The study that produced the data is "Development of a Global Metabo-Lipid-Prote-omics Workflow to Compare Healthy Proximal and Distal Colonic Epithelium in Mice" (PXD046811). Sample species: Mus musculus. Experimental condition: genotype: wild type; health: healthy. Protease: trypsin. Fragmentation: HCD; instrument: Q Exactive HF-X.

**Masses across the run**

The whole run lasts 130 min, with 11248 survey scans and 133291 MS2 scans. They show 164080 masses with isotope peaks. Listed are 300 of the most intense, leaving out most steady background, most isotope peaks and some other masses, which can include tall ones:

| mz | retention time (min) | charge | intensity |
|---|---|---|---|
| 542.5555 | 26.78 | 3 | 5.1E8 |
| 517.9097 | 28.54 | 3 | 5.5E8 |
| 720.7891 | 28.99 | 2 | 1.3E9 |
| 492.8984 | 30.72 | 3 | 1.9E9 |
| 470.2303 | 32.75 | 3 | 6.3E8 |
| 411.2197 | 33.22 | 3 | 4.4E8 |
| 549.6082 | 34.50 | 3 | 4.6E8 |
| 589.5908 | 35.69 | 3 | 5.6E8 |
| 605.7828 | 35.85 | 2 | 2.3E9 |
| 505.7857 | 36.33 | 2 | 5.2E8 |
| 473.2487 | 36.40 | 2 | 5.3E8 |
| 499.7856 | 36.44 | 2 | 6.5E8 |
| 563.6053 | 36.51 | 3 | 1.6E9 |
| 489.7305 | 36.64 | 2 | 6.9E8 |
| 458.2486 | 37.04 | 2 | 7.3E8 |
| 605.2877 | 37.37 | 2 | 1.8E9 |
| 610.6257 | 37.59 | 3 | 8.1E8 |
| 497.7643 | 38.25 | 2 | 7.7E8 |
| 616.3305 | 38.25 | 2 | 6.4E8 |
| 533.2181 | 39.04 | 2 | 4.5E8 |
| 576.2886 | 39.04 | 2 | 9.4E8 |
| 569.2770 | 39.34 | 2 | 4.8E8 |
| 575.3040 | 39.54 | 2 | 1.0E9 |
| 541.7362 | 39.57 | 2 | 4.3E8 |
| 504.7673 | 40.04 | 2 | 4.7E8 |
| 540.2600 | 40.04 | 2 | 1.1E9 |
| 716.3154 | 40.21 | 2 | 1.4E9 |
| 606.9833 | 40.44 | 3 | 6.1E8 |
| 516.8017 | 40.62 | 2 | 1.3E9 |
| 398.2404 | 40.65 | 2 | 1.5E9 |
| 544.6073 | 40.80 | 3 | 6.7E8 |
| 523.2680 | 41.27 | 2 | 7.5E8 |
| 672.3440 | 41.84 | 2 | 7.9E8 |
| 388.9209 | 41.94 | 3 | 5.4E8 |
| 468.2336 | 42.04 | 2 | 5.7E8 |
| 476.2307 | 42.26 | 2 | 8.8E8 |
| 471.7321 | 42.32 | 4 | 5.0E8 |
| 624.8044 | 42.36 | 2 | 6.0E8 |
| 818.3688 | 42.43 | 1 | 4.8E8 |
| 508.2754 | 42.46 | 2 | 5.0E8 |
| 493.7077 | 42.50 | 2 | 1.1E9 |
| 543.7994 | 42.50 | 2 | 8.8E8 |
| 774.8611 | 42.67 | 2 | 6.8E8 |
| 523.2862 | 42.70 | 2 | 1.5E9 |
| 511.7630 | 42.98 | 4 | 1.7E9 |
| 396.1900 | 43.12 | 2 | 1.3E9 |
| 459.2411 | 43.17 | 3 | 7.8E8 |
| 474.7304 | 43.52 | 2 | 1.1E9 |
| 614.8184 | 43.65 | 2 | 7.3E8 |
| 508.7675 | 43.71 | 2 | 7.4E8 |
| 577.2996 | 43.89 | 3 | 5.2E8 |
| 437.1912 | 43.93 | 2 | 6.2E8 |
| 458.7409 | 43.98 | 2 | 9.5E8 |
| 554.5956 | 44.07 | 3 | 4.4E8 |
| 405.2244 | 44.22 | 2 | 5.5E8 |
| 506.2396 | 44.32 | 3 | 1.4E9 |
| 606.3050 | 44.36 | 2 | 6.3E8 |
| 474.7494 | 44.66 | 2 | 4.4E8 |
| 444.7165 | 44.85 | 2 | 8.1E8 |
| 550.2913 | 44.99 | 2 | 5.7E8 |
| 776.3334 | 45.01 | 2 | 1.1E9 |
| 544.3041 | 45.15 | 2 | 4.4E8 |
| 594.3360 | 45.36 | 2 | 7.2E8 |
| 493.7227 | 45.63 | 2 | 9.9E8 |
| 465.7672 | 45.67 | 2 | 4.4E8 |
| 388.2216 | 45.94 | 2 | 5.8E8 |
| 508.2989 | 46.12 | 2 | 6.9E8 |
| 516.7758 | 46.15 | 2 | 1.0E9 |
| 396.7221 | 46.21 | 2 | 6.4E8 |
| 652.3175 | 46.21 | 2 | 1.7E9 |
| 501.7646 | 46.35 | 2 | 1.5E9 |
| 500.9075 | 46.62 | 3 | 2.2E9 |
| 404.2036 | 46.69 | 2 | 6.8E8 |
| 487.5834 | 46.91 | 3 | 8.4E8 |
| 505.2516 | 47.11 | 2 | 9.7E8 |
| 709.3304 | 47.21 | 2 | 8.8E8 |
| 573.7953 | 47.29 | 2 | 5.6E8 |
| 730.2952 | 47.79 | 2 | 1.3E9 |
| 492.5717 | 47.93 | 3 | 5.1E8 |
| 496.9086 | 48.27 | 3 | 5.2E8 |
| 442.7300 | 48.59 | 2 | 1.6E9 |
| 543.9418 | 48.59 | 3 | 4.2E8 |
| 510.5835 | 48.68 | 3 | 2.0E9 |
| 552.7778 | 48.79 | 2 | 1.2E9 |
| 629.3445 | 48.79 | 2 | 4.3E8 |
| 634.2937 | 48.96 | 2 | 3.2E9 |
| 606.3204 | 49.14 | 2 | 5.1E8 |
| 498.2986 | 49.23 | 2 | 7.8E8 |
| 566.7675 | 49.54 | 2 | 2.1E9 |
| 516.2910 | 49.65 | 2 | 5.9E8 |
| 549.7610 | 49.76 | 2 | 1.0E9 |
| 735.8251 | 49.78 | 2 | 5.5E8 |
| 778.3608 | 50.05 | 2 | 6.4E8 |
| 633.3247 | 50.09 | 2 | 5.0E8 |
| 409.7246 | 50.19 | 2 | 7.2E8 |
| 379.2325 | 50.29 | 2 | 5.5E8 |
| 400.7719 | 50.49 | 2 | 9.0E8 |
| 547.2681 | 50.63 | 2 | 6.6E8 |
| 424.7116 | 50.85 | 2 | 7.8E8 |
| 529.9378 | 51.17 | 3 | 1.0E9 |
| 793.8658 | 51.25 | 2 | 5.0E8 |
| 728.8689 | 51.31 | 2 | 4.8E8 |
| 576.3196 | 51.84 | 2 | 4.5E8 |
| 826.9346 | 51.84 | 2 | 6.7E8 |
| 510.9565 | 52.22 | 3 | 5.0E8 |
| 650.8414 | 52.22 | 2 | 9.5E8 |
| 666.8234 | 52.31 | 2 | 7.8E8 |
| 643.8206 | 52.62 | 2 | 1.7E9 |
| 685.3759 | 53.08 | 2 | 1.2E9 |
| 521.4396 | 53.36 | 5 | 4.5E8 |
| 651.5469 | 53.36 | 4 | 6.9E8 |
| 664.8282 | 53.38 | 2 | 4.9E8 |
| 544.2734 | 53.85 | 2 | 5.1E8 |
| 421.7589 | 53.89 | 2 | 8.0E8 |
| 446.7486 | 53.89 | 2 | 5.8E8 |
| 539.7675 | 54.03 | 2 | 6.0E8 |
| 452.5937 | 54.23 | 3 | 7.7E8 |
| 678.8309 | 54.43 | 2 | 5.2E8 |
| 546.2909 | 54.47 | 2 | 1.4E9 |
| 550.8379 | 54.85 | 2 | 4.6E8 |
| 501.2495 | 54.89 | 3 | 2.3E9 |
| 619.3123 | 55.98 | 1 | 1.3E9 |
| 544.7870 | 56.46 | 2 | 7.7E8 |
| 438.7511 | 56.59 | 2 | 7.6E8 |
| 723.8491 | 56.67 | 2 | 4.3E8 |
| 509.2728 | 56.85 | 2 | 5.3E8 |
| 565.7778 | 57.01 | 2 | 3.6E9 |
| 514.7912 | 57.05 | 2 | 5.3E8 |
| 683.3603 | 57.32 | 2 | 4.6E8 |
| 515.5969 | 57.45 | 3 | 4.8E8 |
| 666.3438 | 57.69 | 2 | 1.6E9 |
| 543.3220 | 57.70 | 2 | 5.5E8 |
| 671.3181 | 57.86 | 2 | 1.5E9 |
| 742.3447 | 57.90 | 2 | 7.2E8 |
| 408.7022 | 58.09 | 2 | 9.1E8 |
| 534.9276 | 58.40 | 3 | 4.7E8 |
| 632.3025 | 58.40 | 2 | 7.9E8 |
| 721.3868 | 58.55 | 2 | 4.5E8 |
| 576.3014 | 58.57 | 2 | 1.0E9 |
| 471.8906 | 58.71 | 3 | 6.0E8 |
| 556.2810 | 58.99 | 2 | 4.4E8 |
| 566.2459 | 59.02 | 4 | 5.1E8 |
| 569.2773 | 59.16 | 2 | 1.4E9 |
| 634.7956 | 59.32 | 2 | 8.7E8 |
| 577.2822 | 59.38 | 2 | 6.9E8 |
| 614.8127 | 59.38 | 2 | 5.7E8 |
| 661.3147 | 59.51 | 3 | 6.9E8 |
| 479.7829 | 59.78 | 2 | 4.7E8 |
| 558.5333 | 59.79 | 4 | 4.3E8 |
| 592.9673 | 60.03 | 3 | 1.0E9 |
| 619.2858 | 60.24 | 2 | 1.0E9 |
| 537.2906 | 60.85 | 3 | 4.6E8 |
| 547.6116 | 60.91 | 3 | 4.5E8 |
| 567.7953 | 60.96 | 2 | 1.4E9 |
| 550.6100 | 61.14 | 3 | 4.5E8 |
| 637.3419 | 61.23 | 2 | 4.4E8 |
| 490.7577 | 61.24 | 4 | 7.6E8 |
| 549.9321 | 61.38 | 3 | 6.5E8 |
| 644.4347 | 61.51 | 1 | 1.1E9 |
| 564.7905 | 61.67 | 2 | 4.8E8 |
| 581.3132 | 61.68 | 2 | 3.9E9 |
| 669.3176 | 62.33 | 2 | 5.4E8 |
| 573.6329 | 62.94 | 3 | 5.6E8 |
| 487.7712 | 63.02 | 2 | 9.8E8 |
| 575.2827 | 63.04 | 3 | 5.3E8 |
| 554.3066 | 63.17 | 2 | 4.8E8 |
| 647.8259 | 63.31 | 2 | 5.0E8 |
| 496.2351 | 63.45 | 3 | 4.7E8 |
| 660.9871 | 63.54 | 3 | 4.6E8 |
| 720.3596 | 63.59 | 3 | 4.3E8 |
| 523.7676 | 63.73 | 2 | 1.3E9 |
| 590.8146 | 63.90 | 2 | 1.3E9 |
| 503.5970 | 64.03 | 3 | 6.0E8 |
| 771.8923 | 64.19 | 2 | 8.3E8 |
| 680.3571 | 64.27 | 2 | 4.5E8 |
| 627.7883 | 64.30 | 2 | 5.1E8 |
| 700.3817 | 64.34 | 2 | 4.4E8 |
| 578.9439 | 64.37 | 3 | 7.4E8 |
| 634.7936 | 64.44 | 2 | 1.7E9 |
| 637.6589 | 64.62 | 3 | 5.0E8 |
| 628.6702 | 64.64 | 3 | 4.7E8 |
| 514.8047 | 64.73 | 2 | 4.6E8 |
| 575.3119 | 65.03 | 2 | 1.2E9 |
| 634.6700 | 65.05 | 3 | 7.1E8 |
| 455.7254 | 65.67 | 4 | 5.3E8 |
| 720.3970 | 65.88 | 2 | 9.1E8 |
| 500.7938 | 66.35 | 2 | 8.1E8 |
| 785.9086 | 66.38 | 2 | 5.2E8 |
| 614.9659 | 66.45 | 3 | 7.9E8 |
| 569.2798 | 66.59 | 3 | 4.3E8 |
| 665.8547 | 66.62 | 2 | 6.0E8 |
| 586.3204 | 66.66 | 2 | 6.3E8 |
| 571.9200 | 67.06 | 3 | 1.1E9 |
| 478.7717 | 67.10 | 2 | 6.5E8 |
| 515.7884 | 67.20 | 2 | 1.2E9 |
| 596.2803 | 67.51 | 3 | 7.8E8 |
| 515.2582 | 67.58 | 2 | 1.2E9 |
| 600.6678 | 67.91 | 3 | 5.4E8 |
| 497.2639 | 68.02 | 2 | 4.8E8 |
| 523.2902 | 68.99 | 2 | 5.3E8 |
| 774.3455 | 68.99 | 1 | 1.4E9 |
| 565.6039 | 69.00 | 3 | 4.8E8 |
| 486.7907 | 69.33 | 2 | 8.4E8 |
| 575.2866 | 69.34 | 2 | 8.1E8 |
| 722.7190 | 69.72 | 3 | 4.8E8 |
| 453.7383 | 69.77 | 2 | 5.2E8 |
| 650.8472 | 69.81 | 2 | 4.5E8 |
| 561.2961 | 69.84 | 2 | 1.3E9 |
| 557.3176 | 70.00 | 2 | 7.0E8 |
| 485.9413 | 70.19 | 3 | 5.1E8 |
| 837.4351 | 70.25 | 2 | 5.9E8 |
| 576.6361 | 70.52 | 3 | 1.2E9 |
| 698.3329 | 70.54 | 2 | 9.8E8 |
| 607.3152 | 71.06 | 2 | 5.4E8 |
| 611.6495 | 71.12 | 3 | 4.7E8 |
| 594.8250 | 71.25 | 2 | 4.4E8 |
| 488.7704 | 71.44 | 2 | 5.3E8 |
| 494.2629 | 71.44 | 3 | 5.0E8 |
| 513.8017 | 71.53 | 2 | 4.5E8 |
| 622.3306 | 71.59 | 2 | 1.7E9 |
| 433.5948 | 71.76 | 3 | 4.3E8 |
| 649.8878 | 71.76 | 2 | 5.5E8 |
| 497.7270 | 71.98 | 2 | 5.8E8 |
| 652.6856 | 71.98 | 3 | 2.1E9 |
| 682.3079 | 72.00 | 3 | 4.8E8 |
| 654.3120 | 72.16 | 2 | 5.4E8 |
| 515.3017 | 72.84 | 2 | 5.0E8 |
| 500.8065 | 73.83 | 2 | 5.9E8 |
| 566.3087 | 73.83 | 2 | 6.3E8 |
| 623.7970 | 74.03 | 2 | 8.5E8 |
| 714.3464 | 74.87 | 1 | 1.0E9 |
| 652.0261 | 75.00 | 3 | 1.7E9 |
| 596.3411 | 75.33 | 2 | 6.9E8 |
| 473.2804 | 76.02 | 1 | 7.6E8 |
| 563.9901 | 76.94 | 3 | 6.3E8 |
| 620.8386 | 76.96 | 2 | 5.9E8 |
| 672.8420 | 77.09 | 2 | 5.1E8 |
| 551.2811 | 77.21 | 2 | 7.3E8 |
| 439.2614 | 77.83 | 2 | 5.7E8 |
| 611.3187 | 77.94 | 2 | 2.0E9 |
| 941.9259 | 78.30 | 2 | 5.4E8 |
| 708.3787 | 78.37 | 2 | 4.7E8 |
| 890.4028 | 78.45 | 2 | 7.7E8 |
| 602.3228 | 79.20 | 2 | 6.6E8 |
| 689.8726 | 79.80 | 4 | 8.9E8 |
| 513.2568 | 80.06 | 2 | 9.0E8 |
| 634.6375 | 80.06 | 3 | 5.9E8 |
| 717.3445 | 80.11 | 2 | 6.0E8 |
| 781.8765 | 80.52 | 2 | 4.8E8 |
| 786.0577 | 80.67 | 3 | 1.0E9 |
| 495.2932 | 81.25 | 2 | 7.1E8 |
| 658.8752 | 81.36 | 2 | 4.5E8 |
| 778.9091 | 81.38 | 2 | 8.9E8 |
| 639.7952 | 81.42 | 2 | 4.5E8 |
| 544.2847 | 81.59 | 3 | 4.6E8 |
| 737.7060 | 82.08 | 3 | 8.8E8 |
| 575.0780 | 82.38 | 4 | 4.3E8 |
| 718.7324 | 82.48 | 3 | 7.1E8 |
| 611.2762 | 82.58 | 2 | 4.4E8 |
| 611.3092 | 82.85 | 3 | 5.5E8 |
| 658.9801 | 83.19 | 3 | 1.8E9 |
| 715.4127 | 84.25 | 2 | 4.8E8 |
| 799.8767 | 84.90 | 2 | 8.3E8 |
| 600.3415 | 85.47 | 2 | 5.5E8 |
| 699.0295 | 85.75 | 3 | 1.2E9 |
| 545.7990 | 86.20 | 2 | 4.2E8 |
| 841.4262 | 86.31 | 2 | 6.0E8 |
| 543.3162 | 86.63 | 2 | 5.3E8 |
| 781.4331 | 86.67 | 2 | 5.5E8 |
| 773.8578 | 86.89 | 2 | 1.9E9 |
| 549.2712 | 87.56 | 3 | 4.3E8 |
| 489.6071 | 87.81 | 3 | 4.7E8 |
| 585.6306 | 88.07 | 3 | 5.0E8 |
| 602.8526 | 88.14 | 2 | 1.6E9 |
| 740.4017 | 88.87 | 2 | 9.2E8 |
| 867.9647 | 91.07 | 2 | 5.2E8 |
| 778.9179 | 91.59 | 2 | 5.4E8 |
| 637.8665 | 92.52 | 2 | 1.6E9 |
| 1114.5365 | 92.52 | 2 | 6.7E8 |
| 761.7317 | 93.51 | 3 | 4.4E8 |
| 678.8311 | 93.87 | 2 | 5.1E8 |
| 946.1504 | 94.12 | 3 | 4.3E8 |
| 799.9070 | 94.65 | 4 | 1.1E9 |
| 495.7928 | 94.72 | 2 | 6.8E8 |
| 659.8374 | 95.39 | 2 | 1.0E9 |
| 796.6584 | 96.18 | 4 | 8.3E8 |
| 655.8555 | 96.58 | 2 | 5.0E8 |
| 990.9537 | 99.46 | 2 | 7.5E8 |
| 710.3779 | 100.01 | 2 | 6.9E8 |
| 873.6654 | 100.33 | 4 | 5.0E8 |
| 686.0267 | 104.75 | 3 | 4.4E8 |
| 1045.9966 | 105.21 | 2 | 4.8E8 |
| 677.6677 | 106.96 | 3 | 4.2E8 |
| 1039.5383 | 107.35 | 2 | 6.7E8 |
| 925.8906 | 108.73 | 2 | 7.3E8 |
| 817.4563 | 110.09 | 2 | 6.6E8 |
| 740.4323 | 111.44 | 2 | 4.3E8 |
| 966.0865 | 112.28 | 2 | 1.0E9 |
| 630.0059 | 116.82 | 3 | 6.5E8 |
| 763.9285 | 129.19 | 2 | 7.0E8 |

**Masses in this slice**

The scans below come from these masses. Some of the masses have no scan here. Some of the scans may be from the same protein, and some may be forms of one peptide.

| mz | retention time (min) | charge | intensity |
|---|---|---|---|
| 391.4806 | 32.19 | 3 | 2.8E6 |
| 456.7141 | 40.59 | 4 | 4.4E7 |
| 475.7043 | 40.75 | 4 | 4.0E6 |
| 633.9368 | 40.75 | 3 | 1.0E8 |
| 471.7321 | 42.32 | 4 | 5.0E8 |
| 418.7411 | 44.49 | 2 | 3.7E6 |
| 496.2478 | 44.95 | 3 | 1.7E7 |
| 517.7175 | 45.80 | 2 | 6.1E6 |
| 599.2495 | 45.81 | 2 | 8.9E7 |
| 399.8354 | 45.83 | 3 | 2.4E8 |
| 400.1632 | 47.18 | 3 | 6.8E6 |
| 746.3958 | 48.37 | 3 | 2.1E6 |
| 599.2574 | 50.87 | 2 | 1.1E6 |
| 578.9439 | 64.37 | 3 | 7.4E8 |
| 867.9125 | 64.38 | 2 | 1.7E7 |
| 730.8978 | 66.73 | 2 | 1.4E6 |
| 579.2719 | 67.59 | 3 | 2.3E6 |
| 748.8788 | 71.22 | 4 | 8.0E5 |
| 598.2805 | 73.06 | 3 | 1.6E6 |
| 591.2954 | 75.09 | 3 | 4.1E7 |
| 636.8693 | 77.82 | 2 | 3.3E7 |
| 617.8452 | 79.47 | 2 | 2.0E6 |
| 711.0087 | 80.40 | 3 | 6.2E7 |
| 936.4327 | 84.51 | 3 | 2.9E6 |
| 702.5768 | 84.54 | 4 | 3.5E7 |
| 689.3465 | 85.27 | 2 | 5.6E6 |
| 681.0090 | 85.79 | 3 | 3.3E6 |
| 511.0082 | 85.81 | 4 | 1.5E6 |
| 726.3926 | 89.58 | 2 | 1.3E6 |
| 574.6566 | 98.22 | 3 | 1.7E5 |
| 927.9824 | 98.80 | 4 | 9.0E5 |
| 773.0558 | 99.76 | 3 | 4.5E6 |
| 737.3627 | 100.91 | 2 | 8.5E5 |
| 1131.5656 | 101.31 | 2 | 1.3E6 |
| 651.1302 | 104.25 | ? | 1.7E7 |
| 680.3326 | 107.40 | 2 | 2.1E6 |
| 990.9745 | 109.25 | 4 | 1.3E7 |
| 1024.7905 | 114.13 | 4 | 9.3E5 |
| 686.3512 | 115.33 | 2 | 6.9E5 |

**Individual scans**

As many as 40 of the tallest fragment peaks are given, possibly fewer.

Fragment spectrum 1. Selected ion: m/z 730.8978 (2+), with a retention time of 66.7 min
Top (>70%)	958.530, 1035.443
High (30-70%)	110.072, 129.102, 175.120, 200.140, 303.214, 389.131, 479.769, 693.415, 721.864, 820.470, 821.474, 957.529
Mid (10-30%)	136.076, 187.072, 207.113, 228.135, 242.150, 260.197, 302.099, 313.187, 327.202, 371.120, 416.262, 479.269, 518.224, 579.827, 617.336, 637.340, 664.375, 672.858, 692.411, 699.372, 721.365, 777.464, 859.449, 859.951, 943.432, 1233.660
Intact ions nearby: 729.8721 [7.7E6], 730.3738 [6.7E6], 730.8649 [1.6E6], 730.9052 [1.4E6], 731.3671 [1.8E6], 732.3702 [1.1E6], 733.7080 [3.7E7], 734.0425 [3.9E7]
Putative peptide: NINDQVLFVDKR, probability 0.90
Protein: Interleukin-18 (Il18, P70380)
Peak labels: 200.140: a2, 175.120: y1, 303.214: y2, 1233.660: y10, 777.464: y6, 228.135: b2, 664.375: y5, 617.336: y10^2
Probably mixed in: DADSIHQYLLQR/2 at m/z 729.87, with 187.072: b2, 302.099: b3, 389.131: b4, 416.262: y3, 692.411: y5, 820.470: y6, 957.529: y7

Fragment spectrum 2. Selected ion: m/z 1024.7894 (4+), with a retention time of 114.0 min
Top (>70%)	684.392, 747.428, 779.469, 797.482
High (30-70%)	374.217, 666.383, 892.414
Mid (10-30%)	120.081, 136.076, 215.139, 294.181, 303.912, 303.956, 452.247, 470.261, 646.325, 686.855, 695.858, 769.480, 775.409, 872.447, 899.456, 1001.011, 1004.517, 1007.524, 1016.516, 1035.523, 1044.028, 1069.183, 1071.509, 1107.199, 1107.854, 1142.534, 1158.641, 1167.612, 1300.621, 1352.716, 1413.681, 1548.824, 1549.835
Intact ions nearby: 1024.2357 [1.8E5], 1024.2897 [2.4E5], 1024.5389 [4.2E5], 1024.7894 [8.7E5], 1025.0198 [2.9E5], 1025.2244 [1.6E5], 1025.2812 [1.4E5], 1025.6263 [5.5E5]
Putative peptide: TPASLGPLGC(+57.02)VHTVPATTPAASPLTFPTLDDFIPPHLQR as its M+3 isotope, probability 0.60; alternatively another sequence or form, probability 0.40
Protein: Isoform 7 of Sorbin and SH3 domain-containing protein 1 (Sorbs1, Q62417-7) (or a close relative), if the peptide is right
Peak labels: 747.428: y6, 374.217: y6^2, 120.081: imm. F, 1549.835: y13 isotope, 1548.824: y13, 1035.523: b11-18, 646.325: b13^2, 452.247: b5-18, 1044.028: b22^2, 470.261: b5, 695.858: b14^2, 686.855: b14-18^2

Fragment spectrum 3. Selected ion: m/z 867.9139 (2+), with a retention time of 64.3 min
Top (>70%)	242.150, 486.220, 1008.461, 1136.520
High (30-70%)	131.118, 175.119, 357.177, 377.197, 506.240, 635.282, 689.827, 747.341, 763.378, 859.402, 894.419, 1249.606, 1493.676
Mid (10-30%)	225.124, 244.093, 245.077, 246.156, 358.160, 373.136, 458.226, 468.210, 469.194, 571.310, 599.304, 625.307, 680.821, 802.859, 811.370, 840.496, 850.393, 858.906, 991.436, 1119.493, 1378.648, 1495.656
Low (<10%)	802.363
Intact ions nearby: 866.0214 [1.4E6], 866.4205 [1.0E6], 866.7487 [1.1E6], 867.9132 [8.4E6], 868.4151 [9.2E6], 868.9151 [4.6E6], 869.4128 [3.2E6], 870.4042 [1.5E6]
Putative peptide: LQDEIQNMKEEMAR, probability 0.99
Protein: Vimentin (Vim, P20152)
Peak labels: 1136.520: y9, 242.150: b2, 486.220: b4, 1008.461: y8, 747.341: y12^2, 859.402: p-17^2, 1493.676: y12, 635.282: y5, 763.378: y6, 357.177: b3, 1249.606: y10, 175.119: y1, 506.240: y4, 894.419: y7, 689.827: y11^2, 377.197: y3, 1119.493: y9-17, 802.859: y13-17^2, 225.124: b2-17, 811.370: y13^2, 358.160: internal-DEI, 858.906: p-18^2, 599.304: b5, 625.307: y10^2, 245.077: internal-DE, 571.310: a5, 246.156: y2, 373.136: internal-QDE, 244.093: internal-QD, 991.436: y8-17, 1378.648: y11, 458.226: a4, 468.210: b4-18, 469.194: b4-17, 680.821: y11-18^2, 802.363: y13-18^2

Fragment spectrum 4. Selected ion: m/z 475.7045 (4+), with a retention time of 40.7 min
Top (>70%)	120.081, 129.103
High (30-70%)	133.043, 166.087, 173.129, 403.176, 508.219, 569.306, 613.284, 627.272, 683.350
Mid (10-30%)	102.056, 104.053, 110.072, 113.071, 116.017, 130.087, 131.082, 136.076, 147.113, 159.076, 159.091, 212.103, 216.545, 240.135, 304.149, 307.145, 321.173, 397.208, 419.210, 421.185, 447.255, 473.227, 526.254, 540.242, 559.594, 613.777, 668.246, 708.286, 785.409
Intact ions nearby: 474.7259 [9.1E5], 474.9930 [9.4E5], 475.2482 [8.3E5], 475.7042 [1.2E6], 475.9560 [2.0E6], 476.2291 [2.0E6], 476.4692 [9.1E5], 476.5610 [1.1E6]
Putative peptide: GTVWHKDC(+57.02)FTC(+57.02)SNC(+57.02)K, probability 0.90
Protein: Four and a half LIM domains protein 1 (Fhl1, P97447)
Peak labels: 120.081: imm. F, 129.103: y1-18, 508.219: y4, 403.176: y3-18, 133.043: imm. C(cam), 147.113: y1, 110.072: imm. H, 131.082: a2, 307.145: y2, 421.185: y3, 668.246: y5, 159.076: b2, 159.091: imm. W, 240.135: b3-18, 130.087: y1-17
Probably mixed in: SIRPDNMSEYSK/3 at m/z 476.23, with 397.208: y3, 526.254: y4, 569.306: b5, 613.284: y5, 683.350: b6

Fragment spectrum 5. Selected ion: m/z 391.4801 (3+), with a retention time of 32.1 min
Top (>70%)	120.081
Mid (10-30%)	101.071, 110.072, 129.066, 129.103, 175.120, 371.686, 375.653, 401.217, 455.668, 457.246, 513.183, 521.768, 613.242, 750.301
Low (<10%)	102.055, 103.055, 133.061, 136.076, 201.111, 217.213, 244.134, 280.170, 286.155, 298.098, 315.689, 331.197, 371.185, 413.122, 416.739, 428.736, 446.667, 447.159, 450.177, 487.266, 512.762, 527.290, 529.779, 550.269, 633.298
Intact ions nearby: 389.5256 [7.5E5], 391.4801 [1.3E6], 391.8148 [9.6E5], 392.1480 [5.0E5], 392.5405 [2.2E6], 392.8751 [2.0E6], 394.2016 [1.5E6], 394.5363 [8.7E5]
Putative peptide: FDC(+57.02)HYC(+57.02)RD, probability 0.99
Protein: Four and a half LIM domains protein 1 (Fhl1, P97447)
Peak labels: 120.081: imm. F, 110.072: imm. H, 613.242: y4, 513.183: y7^2, 375.653: y5^2, 455.668: y6^2, 750.301: y5, 450.177: y3, 136.076: imm. Y, 447.159: y6-17^2, 298.098: internal-C(+57.02)H, 413.122: internal-DC(+57.02)H, 446.667: y6-18^2

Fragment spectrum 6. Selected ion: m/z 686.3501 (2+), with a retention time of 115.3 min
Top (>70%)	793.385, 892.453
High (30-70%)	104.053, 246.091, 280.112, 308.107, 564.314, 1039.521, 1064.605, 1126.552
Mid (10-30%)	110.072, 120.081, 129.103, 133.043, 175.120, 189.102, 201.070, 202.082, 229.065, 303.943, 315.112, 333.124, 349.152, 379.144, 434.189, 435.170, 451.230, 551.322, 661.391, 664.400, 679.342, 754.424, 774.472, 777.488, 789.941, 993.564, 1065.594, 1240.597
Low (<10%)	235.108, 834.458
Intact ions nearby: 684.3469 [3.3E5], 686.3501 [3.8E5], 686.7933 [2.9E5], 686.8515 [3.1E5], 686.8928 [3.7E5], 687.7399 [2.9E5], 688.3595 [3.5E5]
Putative peptide: C(+57.02)FASEIIGFLSK, probability 0.90
Protein: Glomulin (Glmn, Q8BZM1)
Peak labels: 280.112: a2, 1064.605: y10, 308.107: b2, 120.081: imm. F, 379.144: b3, 993.564: y9, 664.400: y6, 551.322: y5, 129.103: y1-18, 777.488: y7, 133.043: a1

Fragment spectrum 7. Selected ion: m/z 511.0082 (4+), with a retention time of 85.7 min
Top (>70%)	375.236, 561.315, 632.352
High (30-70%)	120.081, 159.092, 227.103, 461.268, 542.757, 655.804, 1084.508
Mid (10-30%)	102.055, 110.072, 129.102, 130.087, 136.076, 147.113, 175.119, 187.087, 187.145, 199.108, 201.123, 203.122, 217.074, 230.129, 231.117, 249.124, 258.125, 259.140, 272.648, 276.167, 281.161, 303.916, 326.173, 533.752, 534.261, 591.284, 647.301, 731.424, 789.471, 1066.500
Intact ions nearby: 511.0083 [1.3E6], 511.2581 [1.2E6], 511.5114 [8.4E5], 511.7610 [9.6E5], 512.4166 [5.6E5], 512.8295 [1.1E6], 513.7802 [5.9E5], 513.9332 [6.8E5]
Putative peptide: EKNHIEDFAPEVAWVTR, probability 0.99
Protein: Bifunctional glutamate/proline--tRNA ligase (Eprs1, Q8CGC7)
Peak labels: 561.315: y4, 375.236: y3, 632.352: y5, 120.081: imm. F, 159.092: imm. W, 227.103: internal-PE, 655.804: b11^2, 542.757: b9^2, 1084.508: b9, 175.119: y1, 272.648: y4-17^2, 276.167: y2, 110.072: imm. H, 258.125: internal-AW, 533.752: b9-18^2, 326.173: internal-PEV, 199.108: internal-PE-28, 731.424: y6, 591.284: b10^2, 102.055: a1, 281.161: y4^2, 1066.500: b9-18, 230.129: internal-AW-28, 201.123: internal-VT, 259.140: y2-17

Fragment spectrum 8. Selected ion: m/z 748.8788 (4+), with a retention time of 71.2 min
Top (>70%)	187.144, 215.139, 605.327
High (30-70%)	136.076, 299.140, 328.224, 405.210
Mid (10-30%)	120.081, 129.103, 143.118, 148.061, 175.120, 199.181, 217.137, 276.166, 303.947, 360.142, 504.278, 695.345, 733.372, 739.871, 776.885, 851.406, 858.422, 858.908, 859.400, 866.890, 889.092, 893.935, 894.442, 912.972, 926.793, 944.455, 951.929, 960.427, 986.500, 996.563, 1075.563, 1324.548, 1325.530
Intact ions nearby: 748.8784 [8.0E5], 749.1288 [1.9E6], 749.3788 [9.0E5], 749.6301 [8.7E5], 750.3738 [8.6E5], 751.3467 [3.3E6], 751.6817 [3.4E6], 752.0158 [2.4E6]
Putative peptide: TLLIKTVETRDGQVIN(+0.98)ETSQHHDDLE, probability 0.40; alternatively TLLIKTVETRDGQVINETSQHHDDLE as its M+1 isotope, probability 0.05; alternatively TLLIKTVETRDGQVINETSQ(+0.98)HHDDLE, probability 0.05; alternatively TLLIKTVETRDGQ(+0.98)VINETSQHHDDLE, probability 0.05; alternatively another sequence or form, probability 0.45
Protein: Vimentin (Vim, P20152), if the peptide is right
Peak labels (best match): 187.144: a2, 215.139: b2, 328.224: b3, 926.793: y24^3, 148.061: y1, 851.406: y22^3, 695.345: y24^4, 1325.530: y11, 889.092: y23^3

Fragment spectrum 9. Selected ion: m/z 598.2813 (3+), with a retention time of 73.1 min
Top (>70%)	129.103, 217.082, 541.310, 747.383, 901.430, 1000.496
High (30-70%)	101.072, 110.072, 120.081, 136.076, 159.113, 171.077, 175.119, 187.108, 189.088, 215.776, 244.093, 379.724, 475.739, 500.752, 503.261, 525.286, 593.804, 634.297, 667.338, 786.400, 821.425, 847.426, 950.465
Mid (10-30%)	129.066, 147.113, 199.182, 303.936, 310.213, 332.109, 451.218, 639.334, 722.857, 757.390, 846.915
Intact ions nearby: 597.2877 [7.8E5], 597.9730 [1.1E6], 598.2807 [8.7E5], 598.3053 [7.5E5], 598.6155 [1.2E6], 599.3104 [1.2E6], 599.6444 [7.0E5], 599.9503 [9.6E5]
Putative peptide: TDDQFSVVDFNHNVR, probability 0.99
Protein: Inter-alpha-trypsin inhibitor heavy chain H2 (Itih2, Q61703)
Peak labels: 901.430: y7, 1000.496: y8, 217.082: b2, 120.081: imm. F, 500.752: y8^2, 593.804: y10^2, 244.093: internal-DQ, 667.338: y11^2, 189.088: a2, 101.072: imm. Q, 110.072: imm. H, 786.400: y6, 175.119: y1, 187.108: internal-SV, 525.286: y4, 159.113: internal-SV-28, 722.857: y12-17^2, 639.334: y5, 332.109: b3, 451.218: y7^2

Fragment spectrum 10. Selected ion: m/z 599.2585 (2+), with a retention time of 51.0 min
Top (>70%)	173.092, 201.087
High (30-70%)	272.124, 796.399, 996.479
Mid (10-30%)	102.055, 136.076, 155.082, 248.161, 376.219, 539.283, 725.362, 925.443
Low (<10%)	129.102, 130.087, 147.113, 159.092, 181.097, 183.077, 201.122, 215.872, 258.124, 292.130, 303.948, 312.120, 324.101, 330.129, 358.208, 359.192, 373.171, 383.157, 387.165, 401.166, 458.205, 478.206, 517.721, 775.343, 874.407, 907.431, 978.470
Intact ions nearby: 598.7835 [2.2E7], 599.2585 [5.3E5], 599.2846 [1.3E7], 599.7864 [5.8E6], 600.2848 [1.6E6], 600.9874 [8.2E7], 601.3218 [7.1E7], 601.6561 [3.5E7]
Putative peptide: YC(+57.02)VTC(+57.02)HETK, probability 0.90
Protein: Four and a half LIM domains protein 1 (Fhl1, P97447)
Peak labels: 102.055: imm. E, 248.161: y2, 136.076: imm. Y, 359.192: y3-18, 147.113: y1, 874.407: y7, 129.102: y1-18, 775.343: y6, 324.101: b2, 130.087: y1-17, 517.721: y8^2

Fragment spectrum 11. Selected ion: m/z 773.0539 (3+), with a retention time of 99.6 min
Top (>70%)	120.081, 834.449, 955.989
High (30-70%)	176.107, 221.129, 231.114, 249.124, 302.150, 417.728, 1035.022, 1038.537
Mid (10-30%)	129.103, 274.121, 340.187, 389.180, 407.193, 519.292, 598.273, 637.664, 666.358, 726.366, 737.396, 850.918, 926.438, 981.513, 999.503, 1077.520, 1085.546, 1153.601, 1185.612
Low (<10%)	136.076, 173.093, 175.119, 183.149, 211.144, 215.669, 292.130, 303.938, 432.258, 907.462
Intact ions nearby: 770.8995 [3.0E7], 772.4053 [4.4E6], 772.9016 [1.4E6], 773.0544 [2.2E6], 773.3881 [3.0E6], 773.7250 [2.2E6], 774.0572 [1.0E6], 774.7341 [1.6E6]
Putative peptide: FTASPLEEEKFGFPAFSGISR, probability 0.99
Protein: Biliverdin reductase A (Blvra, Q9CY64)
Peak labels: 120.081: imm. F, 834.449: y8, 955.989: y17^2, 221.129: a2, 1035.022: y19^2, 249.124: b2, 417.728: y8^2, 231.114: b2-18, 1038.537: y10, 302.150: b3-18, 1185.612: y11, 999.503: y18^2, 666.358: y6, 519.292: y5, 737.396: y7, 407.193: b4, 389.180: b4-18, 274.121: internal-FSG-18, 850.918: y15^2, 1085.546: y20^2, 981.513: y9, 598.273: internal-PLEEE, 340.187: internal-PLE, 726.366: internal-PLEEEK, 432.258: y4, 183.149: internal-PL-28, 292.130: internal-FSG, 907.462: y16^2, 211.144: internal-PL, 173.093: internal-TA, 175.119: y1

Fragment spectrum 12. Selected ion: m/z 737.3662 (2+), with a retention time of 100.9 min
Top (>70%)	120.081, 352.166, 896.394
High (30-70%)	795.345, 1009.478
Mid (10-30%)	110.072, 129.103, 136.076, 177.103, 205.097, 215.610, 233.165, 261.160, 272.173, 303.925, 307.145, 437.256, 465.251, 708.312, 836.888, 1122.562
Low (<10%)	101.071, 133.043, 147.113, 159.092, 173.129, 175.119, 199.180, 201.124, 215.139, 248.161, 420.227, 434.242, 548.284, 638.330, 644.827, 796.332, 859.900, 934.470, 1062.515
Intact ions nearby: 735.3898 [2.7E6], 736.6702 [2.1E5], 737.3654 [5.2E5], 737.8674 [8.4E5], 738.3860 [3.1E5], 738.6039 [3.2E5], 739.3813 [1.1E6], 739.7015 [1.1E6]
Putative peptide: GFFLITSC(+57.02)NWTK, probability 0.99
Protein: EEF1A lysine methyltransferase 2 (Eef1akmt2, Q9D853)
Peak labels: 120.081: imm. F, 352.166: b3, 896.394: y7, 1009.478: y8, 795.345: y6, 205.097: b2, 465.251: b4, 1122.562: y9, 129.103: y1-18, 177.103: a2, 233.165: internal-FL-28, 437.256: a4, 261.160: internal-FL, 708.312: y5, 147.113: y1, 434.242: y3, 159.092: imm. W, 248.161: y2, 548.284: y4, 215.139: internal-IT, 133.043: imm. C(cam)

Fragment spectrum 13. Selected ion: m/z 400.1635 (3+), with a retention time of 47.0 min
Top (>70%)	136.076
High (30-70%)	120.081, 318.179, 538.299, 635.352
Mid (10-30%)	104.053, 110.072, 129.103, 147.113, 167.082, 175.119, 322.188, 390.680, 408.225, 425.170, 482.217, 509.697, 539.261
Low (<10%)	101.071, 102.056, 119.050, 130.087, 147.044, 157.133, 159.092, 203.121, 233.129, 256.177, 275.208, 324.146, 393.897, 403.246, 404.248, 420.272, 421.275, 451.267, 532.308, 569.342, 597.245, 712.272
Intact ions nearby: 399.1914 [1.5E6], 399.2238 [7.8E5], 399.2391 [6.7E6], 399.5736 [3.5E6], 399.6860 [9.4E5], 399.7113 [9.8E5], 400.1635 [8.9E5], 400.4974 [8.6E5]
Putative peptide: YWHDN(+0.98)C(+57.02)FR, probability 0.99
Protein: Four and a half LIM domains protein 1 (Fhl1, P97447)
Peak labels: 136.076: imm. Y, 120.081: imm. F, 482.217: y3, 425.170: y6^2, 509.697: y7-17^2, 175.119: y1, 110.072: imm. H, 322.188: y2, 712.272: y5, 597.245: y4, 159.092: imm. W

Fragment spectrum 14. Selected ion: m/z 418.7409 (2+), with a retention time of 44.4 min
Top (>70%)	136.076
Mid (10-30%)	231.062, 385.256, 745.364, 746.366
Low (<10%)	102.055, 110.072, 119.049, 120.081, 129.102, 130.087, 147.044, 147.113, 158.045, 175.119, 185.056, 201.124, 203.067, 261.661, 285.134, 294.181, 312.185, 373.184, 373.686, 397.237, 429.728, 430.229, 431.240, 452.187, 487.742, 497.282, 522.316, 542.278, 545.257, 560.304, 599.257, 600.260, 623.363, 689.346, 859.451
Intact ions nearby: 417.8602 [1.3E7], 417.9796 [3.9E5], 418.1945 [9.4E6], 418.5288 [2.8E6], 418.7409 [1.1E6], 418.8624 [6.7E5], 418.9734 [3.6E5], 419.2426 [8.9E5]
Putative peptide: EVARHPK, probability 0.60; alternatively another sequence or form, probability 0.40
Protein: Bifunctional glutamate/proline--tRNA ligase (Eprs1, Q8CGC7), if the peptide is right
Peak labels: 110.072: imm. H, 201.124: a2, 147.113: y1, 129.102: y1-18, 130.087: y1-17, 102.055: a1

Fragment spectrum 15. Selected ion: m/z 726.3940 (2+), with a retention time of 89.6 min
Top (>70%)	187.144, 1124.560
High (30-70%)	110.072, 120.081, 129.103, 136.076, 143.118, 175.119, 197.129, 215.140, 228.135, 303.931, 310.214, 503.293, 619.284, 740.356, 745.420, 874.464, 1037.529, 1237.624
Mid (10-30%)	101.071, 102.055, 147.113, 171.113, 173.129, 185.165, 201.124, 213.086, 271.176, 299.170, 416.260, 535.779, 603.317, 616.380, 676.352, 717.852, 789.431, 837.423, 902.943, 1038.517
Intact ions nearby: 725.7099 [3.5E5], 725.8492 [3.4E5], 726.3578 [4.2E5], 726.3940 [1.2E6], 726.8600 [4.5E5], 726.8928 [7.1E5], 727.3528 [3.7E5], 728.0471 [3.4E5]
Putative peptide: LTISYEELSQIR, probability 0.99
Protein: Semaphorin-4G (Sema4g, Q9WUH7)
Peak labels: 1124.560: y9, 187.144: a2, 215.140: b2, 874.464: y7, 175.119: y1, 1037.529: y8, 136.076: imm. Y, 745.420: y6, 197.129: b2-18, 503.293: y4, 310.214: b3-18, 201.124: internal-IS, 616.380: y5, 173.129: internal-IS-28, 416.260: y3, 102.055: imm. E, 271.176: y2-17, 101.071: imm. Q

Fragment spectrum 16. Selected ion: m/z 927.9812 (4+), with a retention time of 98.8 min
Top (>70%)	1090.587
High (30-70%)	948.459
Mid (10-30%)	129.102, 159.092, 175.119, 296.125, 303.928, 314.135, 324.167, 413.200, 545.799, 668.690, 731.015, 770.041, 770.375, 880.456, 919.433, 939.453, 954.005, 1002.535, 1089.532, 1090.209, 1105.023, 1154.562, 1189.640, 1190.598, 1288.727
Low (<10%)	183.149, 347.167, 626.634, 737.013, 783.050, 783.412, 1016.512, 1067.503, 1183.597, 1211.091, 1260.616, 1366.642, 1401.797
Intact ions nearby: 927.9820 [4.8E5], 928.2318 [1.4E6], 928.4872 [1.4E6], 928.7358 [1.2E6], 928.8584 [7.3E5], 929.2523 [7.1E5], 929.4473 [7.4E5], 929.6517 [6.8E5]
Putative peptide: SVHPSLSADKPQGATSSSSAPSEVIVVPLYLVNTDR, probability 0.90
Protein: Isoform 7 of Sorbin and SH3 domain-containing protein 1 (Sorbs1, Q62417-7) (or a close relative)
Peak labels: 1090.587: y9, 948.459: b20^2, 1154.562: b24^2, 1105.023: b23^2, 770.375: b24^3 isotope, 1189.640: y10, 296.125: internal-PSE-18, 545.799: y9^2, 1288.727: y11, 939.453: b20-18^2, 770.041: b24^3, 314.135: internal-PSE, 175.119: y1, 880.456: y7, 413.200: internal-PSEV, 324.167: b3, 737.013: b23^3, 1211.091: b25^2, 1401.797: y12, 1260.616: b26^2

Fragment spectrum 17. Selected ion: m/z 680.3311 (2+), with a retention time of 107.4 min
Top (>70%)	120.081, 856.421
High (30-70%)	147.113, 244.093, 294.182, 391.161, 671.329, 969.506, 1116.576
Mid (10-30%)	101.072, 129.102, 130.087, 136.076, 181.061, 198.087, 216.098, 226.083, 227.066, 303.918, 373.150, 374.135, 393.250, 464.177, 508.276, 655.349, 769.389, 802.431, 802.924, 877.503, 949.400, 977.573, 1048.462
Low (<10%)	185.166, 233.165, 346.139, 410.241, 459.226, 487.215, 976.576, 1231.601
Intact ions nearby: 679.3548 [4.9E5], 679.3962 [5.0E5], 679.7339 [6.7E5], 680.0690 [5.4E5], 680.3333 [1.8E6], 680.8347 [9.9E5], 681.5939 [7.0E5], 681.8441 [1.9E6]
Putative peptide: QDFLSNFDVFK, probability 0.99
Protein: Sodium-coupled monocarboxylate transporter 1 (Slc5a8, Q8BYF6)
Peak labels: 856.421: y7, 120.081: imm. F, 244.093: b2, 671.329: p-18^2, 294.182: y2, 391.161: b3, 147.113: y1, 969.506: y8, 1116.576: y9, 769.389: y6, 129.102: y1-18, 226.083: b2-18, 374.135: b3-17, 101.072: a1, 393.250: y3, 949.400: b8-18, 227.066: b2-17, 130.087: y1-17, 655.349: y5, 508.276: y4, 216.098: a2, 464.177: internal-SNFD, 373.150: b3-18, 487.215: b4-17, 1231.601: y10

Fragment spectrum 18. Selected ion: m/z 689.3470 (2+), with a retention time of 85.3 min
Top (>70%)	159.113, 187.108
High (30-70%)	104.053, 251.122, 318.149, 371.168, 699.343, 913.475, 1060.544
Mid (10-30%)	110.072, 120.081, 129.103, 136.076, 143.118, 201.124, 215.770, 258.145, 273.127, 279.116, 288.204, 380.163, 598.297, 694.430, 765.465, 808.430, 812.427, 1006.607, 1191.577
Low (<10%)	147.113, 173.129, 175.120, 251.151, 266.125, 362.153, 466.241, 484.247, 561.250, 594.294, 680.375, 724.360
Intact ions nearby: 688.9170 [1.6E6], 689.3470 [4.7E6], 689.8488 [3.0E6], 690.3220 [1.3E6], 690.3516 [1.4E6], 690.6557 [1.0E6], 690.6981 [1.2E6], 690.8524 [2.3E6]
Putative peptide: SVMFTLTNLHQS, probability 0.99
Protein: Interleukin-18 (Il18, P70380)
Peak labels: 187.108: b2, 159.113: a2, 913.475: y8, 371.168: y3, 104.053: imm. M, 699.343: y6, 318.149: b3, 1060.544: y9, 251.122: internal-MF-28, 812.427: y7, 110.072: imm. H, 120.081: imm. F, 1191.577: y10, 279.116: internal-MF, 598.297: y5, 380.163: internal-MFT, 484.247: y4, 362.153: internal-MFT-18, 266.125: internal-HQ, 466.241: y4-18, 251.151: internal-LH

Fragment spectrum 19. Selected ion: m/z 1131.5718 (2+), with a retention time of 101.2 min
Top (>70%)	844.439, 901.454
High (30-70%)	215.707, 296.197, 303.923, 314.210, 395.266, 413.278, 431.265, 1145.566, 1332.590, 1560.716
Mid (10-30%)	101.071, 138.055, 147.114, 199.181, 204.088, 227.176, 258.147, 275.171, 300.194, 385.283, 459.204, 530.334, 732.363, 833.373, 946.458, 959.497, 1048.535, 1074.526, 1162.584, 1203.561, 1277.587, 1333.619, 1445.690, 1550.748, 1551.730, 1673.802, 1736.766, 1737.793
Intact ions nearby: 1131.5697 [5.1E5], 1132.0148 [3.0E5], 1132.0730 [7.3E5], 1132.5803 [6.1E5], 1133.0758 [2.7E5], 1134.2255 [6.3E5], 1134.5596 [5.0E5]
Putative peptide: ILSVIGEC(+57.02)LDNFGPGC(+57.02)VGVQK, probability 0.99
Protein: Poly(A) RNA polymerase, mitochondrial (Mtpap, Q9D0D3)
Peak labels: 901.454: y9, 844.439: y8, 431.265: y4, 395.266: b4-18, 413.278: b4, 1145.566: y11-17, 296.197: b3-18, 314.210: b3, 227.176: b2, 275.171: y2, 1736.766: y16, 1277.587: y12, 530.334: y5, 300.194: internal-LSV, 1162.584: y11, 101.071: imm. Q, 1048.535: y10, 199.181: a2, 385.283: a4, 147.114: y1, 258.147: y2-17

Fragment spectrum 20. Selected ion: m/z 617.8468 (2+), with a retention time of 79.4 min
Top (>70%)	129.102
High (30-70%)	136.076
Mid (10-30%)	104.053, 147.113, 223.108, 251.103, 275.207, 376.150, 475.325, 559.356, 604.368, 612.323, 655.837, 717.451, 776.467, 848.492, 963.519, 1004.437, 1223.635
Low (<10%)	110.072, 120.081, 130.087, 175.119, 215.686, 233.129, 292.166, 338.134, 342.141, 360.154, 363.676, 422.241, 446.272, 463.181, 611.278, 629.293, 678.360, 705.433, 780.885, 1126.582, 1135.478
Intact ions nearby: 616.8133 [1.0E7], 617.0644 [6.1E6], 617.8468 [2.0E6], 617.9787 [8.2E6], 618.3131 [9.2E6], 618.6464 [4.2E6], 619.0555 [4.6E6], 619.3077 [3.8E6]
Putative peptide: SGNTVAALVFQK, probability 0.90
Protein: EEF1A lysine methyltransferase 2 (Eef1akmt2, Q9D853)
Peak labels: 129.102: y1-18, 776.467: y7, 147.113: y1, 422.241: y3, 342.141: b4-18, 130.087: y1-17, 120.081: imm. F, 360.154: b4, 705.433: y6
Probably mixed in: YKSYSPYDMLESIKK/3 at m/z 617.98, with 275.207: y2, 292.166: b2, 475.325: y4, 604.368: y5, 629.293: b5, 717.451: y6, 848.492: y7, 963.519: y8, 1004.437: b8, 1126.582: y9, 1135.478: b9, 1223.635: y10

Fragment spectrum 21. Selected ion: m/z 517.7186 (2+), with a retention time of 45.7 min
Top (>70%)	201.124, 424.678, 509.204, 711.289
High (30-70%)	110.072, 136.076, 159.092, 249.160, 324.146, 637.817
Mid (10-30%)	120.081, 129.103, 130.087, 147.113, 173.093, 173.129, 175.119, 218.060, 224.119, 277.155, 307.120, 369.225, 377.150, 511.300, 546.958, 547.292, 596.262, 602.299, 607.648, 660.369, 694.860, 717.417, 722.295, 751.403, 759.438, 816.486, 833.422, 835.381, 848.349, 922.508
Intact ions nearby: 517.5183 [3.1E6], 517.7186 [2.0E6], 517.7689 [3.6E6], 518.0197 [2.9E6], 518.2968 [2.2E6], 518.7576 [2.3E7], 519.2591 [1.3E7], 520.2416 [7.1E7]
Putative peptide: WHDNC(+57.02)FR, probability 0.95
Protein: Four and a half LIM domains protein 1 (Fhl1, P97447)
Peak labels: 509.204: p-17^2, 424.678: y6^2, 711.289: y5, 110.072: imm. H, 159.092: imm. W, 324.146: b2, 596.262: y4, 175.119: y1, 848.349: y6, 120.081: imm. F

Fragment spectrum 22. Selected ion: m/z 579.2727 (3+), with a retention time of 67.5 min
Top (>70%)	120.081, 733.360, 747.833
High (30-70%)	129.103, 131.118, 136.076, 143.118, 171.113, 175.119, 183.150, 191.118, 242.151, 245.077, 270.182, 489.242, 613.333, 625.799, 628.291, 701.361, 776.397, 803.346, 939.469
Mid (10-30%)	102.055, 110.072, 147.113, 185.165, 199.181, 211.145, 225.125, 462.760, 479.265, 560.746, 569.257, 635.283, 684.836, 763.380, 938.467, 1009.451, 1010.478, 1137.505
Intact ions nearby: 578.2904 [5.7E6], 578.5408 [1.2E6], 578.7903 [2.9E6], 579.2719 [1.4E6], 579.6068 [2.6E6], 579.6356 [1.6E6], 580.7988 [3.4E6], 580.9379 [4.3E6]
Compared with scan 3, the neutral mass is about 0.98 Da heavier. The peaks in common include scan 3's b2, y1, y5 and y6. Shifted by that mass, divided by the ion's charge: that scan's y8 to 1009.451, y9 to 1137.505, y10^2 to 625.799, y12^2 to 747.833.
Putative peptide: LQDEIQN(+0.98)MKEEMAR, probability 0.95
Protein: Vimentin (Vim, P20152)
Peak labels: 747.833: y12^2, 803.346: y13-17^2, 242.151: b2, 175.119: y1, 625.799: y10^2, 635.283: y5, 1009.451: y8, 225.125: b2-17, 569.257: y9^2, 763.380: y6, 560.746: y9-17^2, 1137.505: y9, 102.055: imm. E

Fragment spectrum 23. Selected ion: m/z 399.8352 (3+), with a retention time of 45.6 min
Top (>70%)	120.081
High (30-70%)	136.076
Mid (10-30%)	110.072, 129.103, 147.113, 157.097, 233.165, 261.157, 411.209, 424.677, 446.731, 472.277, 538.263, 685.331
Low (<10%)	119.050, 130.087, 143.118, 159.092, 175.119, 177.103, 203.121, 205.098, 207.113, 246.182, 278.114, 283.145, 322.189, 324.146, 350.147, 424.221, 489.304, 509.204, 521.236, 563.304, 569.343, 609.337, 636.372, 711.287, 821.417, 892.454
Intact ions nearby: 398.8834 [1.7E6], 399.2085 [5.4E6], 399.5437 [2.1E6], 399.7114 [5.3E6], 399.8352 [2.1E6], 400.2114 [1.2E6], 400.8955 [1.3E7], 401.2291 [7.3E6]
Compared with scan 13, this peptide measures about 0.98 Da lighter. The peaks in common include that scan's y1 and y2. Moved by the same mass, divided by the ion's charge: that scan's y5 to 711.287, y6^2 to 424.677.
Putative peptide: YWHDNC(+57.02)FR, probability 0.98
Protein: Four and a half LIM domains protein 1 (Fhl1, P97447)
Peak labels: 120.081: imm. F, 136.076: imm. Y, 110.072: imm. H, 424.677: y6^2, 509.204: y7-17^2, 175.119: y1, 711.287: y5, 324.146: internal-WH, 159.092: imm. W, 322.189: y2, 350.147: b2

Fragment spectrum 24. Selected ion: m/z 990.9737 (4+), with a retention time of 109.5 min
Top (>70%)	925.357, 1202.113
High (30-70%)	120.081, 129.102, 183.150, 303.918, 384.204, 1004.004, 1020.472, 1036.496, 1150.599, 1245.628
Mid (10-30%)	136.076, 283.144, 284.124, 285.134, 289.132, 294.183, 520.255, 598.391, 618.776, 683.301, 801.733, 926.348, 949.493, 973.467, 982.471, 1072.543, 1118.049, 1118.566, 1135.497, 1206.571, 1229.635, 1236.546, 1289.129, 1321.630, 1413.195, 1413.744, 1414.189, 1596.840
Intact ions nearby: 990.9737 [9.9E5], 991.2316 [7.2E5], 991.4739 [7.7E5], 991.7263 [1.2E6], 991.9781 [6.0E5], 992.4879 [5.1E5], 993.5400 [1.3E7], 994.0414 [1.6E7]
Putative peptide: unidentified

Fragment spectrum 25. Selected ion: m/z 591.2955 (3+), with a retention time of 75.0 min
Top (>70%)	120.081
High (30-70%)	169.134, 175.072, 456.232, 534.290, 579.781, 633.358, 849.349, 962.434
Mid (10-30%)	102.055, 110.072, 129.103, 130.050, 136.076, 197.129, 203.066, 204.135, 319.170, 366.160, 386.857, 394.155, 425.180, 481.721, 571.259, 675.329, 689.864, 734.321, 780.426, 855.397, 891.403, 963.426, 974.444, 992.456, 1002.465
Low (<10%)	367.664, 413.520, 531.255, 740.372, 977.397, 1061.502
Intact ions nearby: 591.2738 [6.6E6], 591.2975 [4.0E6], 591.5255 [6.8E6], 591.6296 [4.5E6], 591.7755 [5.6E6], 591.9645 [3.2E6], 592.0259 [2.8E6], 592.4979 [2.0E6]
Putative peptide: C(+39.99)LHPLASETFVSKDGK, probability 0.40; alternatively another sequence or form, probability 0.60
Protein: Four and a half LIM domains protein 1 (Fhl1, P97447), if the peptide is right
Peak labels: 120.081: imm. F, 534.290: y5, 633.358: y6, 110.072: imm. H, 394.155: b3, 129.103: y1-18, 204.135: y2, 974.444: b9-18, 780.426: y7, 675.329: b6, 366.160: a3, 891.403: b8, 689.864: y13^2, 102.055: imm. E, 992.456: b9

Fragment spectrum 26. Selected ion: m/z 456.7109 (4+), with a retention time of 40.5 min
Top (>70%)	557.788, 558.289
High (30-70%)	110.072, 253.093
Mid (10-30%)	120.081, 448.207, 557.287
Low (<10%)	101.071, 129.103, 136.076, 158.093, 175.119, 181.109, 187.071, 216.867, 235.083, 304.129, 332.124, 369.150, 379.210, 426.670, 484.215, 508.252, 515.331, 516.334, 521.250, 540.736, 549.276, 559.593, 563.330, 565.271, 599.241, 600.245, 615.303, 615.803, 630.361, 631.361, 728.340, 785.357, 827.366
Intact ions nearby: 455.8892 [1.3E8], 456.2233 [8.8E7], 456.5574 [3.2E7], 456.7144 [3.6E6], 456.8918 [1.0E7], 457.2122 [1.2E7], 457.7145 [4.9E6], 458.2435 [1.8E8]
Putative peptide: FDC(+57.02)HYC(+57.02)RDPLQGKK, probability 0.60; alternatively another sequence or form, probability 0.40
Protein: Four and a half LIM domains protein 1 (Fhl1, P97447), if the peptide is right
Peak labels: 110.072: imm. H, 120.081: imm. F, 136.076: imm. Y, 559.593: y13^3, 129.103: y1-18, 521.250: y12^3, 101.071: imm. Q

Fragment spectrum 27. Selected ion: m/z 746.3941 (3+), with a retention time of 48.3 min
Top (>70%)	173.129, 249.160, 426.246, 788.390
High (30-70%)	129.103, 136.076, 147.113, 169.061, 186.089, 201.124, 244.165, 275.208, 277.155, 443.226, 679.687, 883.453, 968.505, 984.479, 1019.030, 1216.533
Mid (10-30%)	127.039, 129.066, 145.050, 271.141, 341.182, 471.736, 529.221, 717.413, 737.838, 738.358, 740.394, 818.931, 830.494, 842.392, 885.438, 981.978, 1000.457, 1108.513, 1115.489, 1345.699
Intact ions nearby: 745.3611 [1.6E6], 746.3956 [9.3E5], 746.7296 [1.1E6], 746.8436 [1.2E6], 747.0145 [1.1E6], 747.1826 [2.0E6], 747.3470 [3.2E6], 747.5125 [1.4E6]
Putative peptide: SLTGIEYKPVSATGAEDKDKK, probability 0.90
Protein: Bifunctional glutamate/proline--tRNA ligase (Eprs1, Q8CGC7)
Peak labels: 173.129: a2, 201.124: b2, 1019.030: y19^2, 136.076: imm. Y, 679.687: y19^3, 129.103: y1-18, 968.505: y18^2, 275.208: y2, 883.453: y16^2, 147.113: y1, 1345.699: y13, 981.978: b19^2, 740.394: p-18^3, 818.931: y15^2, 341.182: b4-18

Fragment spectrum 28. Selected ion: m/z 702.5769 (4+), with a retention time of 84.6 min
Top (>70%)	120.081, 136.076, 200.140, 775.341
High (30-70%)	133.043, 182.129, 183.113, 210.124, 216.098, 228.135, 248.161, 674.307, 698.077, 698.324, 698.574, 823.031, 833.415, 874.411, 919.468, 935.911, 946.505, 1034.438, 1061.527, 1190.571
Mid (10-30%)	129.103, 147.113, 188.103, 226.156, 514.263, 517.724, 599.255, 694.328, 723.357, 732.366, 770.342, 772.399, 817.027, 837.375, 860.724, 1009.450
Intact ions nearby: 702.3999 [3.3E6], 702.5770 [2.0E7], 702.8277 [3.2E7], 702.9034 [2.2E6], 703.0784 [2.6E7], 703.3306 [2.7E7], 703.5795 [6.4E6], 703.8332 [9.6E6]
Compared with scan 10, this peptide measures about 1609.78 Da heavier. Recurring here: that scan's y1, y2, y6, y7 and y8^2.
Putative peptide: QVIGTGSFFPKGEDFYC(+57.02)VTC(+57.02)HETK, probability 0.99
Protein: Four and a half LIM domains protein 1 (Fhl1, P97447)
Peak labels: 136.076: imm. Y, 200.140: a2, 775.341: y6, 120.081: imm. F, 935.911: y15^2, 1034.438: y8, 874.411: y7, 698.324: p-17^4, 698.574: p-17^4 isotope, 228.135: b2, 823.031: y21^3, 133.043: imm. C(cam), 698.077: p-18^4, 919.468: b9-18, 248.161: y2, 210.124: b2-18, 517.724: y8^2, 129.103: y1-18, 147.113: y1, 770.342: y19^3, 732.366: b14^2, 860.724: y22^3, 772.399: b8-18, 723.357: b14-18^2, 226.156: internal-PK, 1009.450: y16^2, 599.255: y9^2, 514.263: y4
Probably mixed in: NTEDLTEEWLR/2 at m/z 703.34, with 216.098: b2, 833.415: y6, 946.505: y7, 1061.527: y8, 1190.571: y9

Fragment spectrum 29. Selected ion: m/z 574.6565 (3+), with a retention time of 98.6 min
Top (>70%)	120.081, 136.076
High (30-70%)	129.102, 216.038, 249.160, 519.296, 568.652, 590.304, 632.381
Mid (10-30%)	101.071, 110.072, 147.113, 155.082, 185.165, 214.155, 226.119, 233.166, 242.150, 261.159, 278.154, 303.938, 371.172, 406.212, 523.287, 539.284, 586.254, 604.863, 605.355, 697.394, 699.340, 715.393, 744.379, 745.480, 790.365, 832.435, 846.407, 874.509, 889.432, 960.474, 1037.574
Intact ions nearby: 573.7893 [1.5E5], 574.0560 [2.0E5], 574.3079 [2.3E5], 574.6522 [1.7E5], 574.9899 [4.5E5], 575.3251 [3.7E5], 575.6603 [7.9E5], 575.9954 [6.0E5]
Putative peptide: QTVLDKYELLLQMK, probability 0.99
Protein: Vacuolar protein sorting-associated protein 37A (Vps37a, Q8CHS8)
Peak labels: 136.076: imm. Y, 129.102: y1-18, 519.296: y4, 632.381: y5, 568.652: p-18^3, 960.474: b8-17, 147.113: y1, 874.509: y7, 101.071: a1, 278.154: y2, 697.394: y11^2, 406.212: y3, 539.284: b5-18, 1037.574: y8

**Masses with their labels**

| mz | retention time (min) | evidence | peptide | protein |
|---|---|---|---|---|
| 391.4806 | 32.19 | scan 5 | FDC(+57.02)HYC(+57.02)RD | Fhl1 |
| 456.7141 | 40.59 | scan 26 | FDC(+57.02)HYC(+57.02)RDPLQGKK (uncertain) | Fhl1, if the peptide is right |
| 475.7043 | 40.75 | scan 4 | GTVWHKDC(+57.02)FTC(+57.02)SNC(+57.02)K | Fhl1 |
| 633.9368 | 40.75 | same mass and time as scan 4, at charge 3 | GTVWHKDC(+57.02)FTC(+57.02)SNC(+57.02)K | Fhl1 |
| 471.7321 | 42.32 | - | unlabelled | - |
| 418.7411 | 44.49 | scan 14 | EVARHPK (uncertain) | Eprs1, if the peptide is right |
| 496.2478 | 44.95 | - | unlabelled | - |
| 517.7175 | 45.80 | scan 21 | WHDNC(+57.02)FR | Fhl1 |
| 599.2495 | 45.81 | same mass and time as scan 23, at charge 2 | YWHDNC(+57.02)FR | Fhl1 |
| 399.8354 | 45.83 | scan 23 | YWHDNC(+57.02)FR | Fhl1 |
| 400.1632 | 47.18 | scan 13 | YWHDN(+0.98)C(+57.02)FR | Fhl1 |
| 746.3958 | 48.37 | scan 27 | SLTGIEYKPVSATGAEDKDKK | Eprs1 |
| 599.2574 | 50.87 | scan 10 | YC(+57.02)VTC(+57.02)HETK | Fhl1 |
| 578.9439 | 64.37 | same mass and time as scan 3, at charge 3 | LQDEIQNMKEEMAR | Vim |
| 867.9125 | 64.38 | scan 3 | LQDEIQNMKEEMAR | Vim |
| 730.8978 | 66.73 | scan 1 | NINDQVLFVDKR | Il18 |
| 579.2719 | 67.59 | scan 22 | LQDEIQN(+0.98)MKEEMAR | Vim |
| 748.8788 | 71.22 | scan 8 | TLLIKTVETRDGQVIN(+0.98)ETSQHHDDLE (only a guess) | Vim, if the peptide is right |
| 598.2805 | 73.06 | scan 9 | TDDQFSVVDFNHNVR | Itih2 |
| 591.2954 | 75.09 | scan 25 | C(+39.99)LHPLASETFVSKDGK (only a guess) | Fhl1, if the peptide is right |
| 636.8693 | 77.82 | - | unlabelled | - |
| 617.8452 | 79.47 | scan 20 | SGNTVAALVFQK | Eef1akmt2 |
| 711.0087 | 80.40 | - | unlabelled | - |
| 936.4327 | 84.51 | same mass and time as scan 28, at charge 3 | QVIGTGSFFPKGEDFYC(+57.02)VTC(+57.02)HETK | Fhl1 |
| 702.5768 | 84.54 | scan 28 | QVIGTGSFFPKGEDFYC(+57.02)VTC(+57.02)HETK | Fhl1 |
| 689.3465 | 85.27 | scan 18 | SVMFTLTNLHQS | Il18 |
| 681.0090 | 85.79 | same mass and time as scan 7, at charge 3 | EKNHIEDFAPEVAWVTR | Eprs1 |
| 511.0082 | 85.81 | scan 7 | EKNHIEDFAPEVAWVTR | Eprs1 |
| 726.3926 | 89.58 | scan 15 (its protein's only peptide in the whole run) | LTISYEELSQIR | Sema4g (rests on one peptide) |
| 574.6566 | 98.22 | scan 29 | QTVLDKYELLLQMK | Vps37a |
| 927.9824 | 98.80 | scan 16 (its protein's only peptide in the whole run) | SVHPSLSADKPQGATSSSSAPSEVIVVPLYLVNTDR | Sorbs1 (or a close relative) (rests on one peptide) |
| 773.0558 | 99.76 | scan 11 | FTASPLEEEKFGFPAFSGISR | Blvra |
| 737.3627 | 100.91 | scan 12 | GFFLITSC(+57.02)NWTK | Eef1akmt2 |
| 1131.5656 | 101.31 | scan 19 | ILSVIGEC(+57.02)LDNFGPGC(+57.02)VGVQK | Mtpap |
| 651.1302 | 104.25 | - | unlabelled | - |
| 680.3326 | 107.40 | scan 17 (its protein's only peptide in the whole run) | QDFLSNFDVFK | Slc5a8 (rests on one peptide) |
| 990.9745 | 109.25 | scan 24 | unlabelled | - |
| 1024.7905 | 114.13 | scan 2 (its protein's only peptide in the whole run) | TPASLGPLGC(+57.02)VHTVPATTPAASPLTFPTLDDFIPPHLQR as its M+3 isotope (uncertain) | Sorbs1 (or a close relative), if the peptide is right (rests on one peptide) |
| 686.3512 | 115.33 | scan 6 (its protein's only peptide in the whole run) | C(+57.02)FASEIIGFLSK | Glmn (rests on one peptide) |

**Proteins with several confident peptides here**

- Scans 1 and 18: 2 peptides of Interleukin-18 (Il18, P70380). These scans cover residues 49-60 and 181-192 of its 192 residues.
- Scans 4, 5, 10, 13, 21, 23 and 28: 6 peptides of Four and a half LIM domains protein 1 (Fhl1, P97447). These scans cover residues 5-12, 60-67 and 119-157 of its 280 residues. Scans 25 and 26 may belong here too.
- Scans 7 and 27: 2 peptides of Bifunctional glutamate/proline--tRNA ligase (Eprs1, Q8CGC7). These scans cover residues 944-964 and 1090-1106 of its 1512 residues. Scan 14 may belong here too.
- Scans 12 and 20: 2 peptides of EEF1A lysine methyltransferase 2 (Eef1akmt2, Q9D853). These scans cover residues 185-196 and 224-235 of its 244 residues.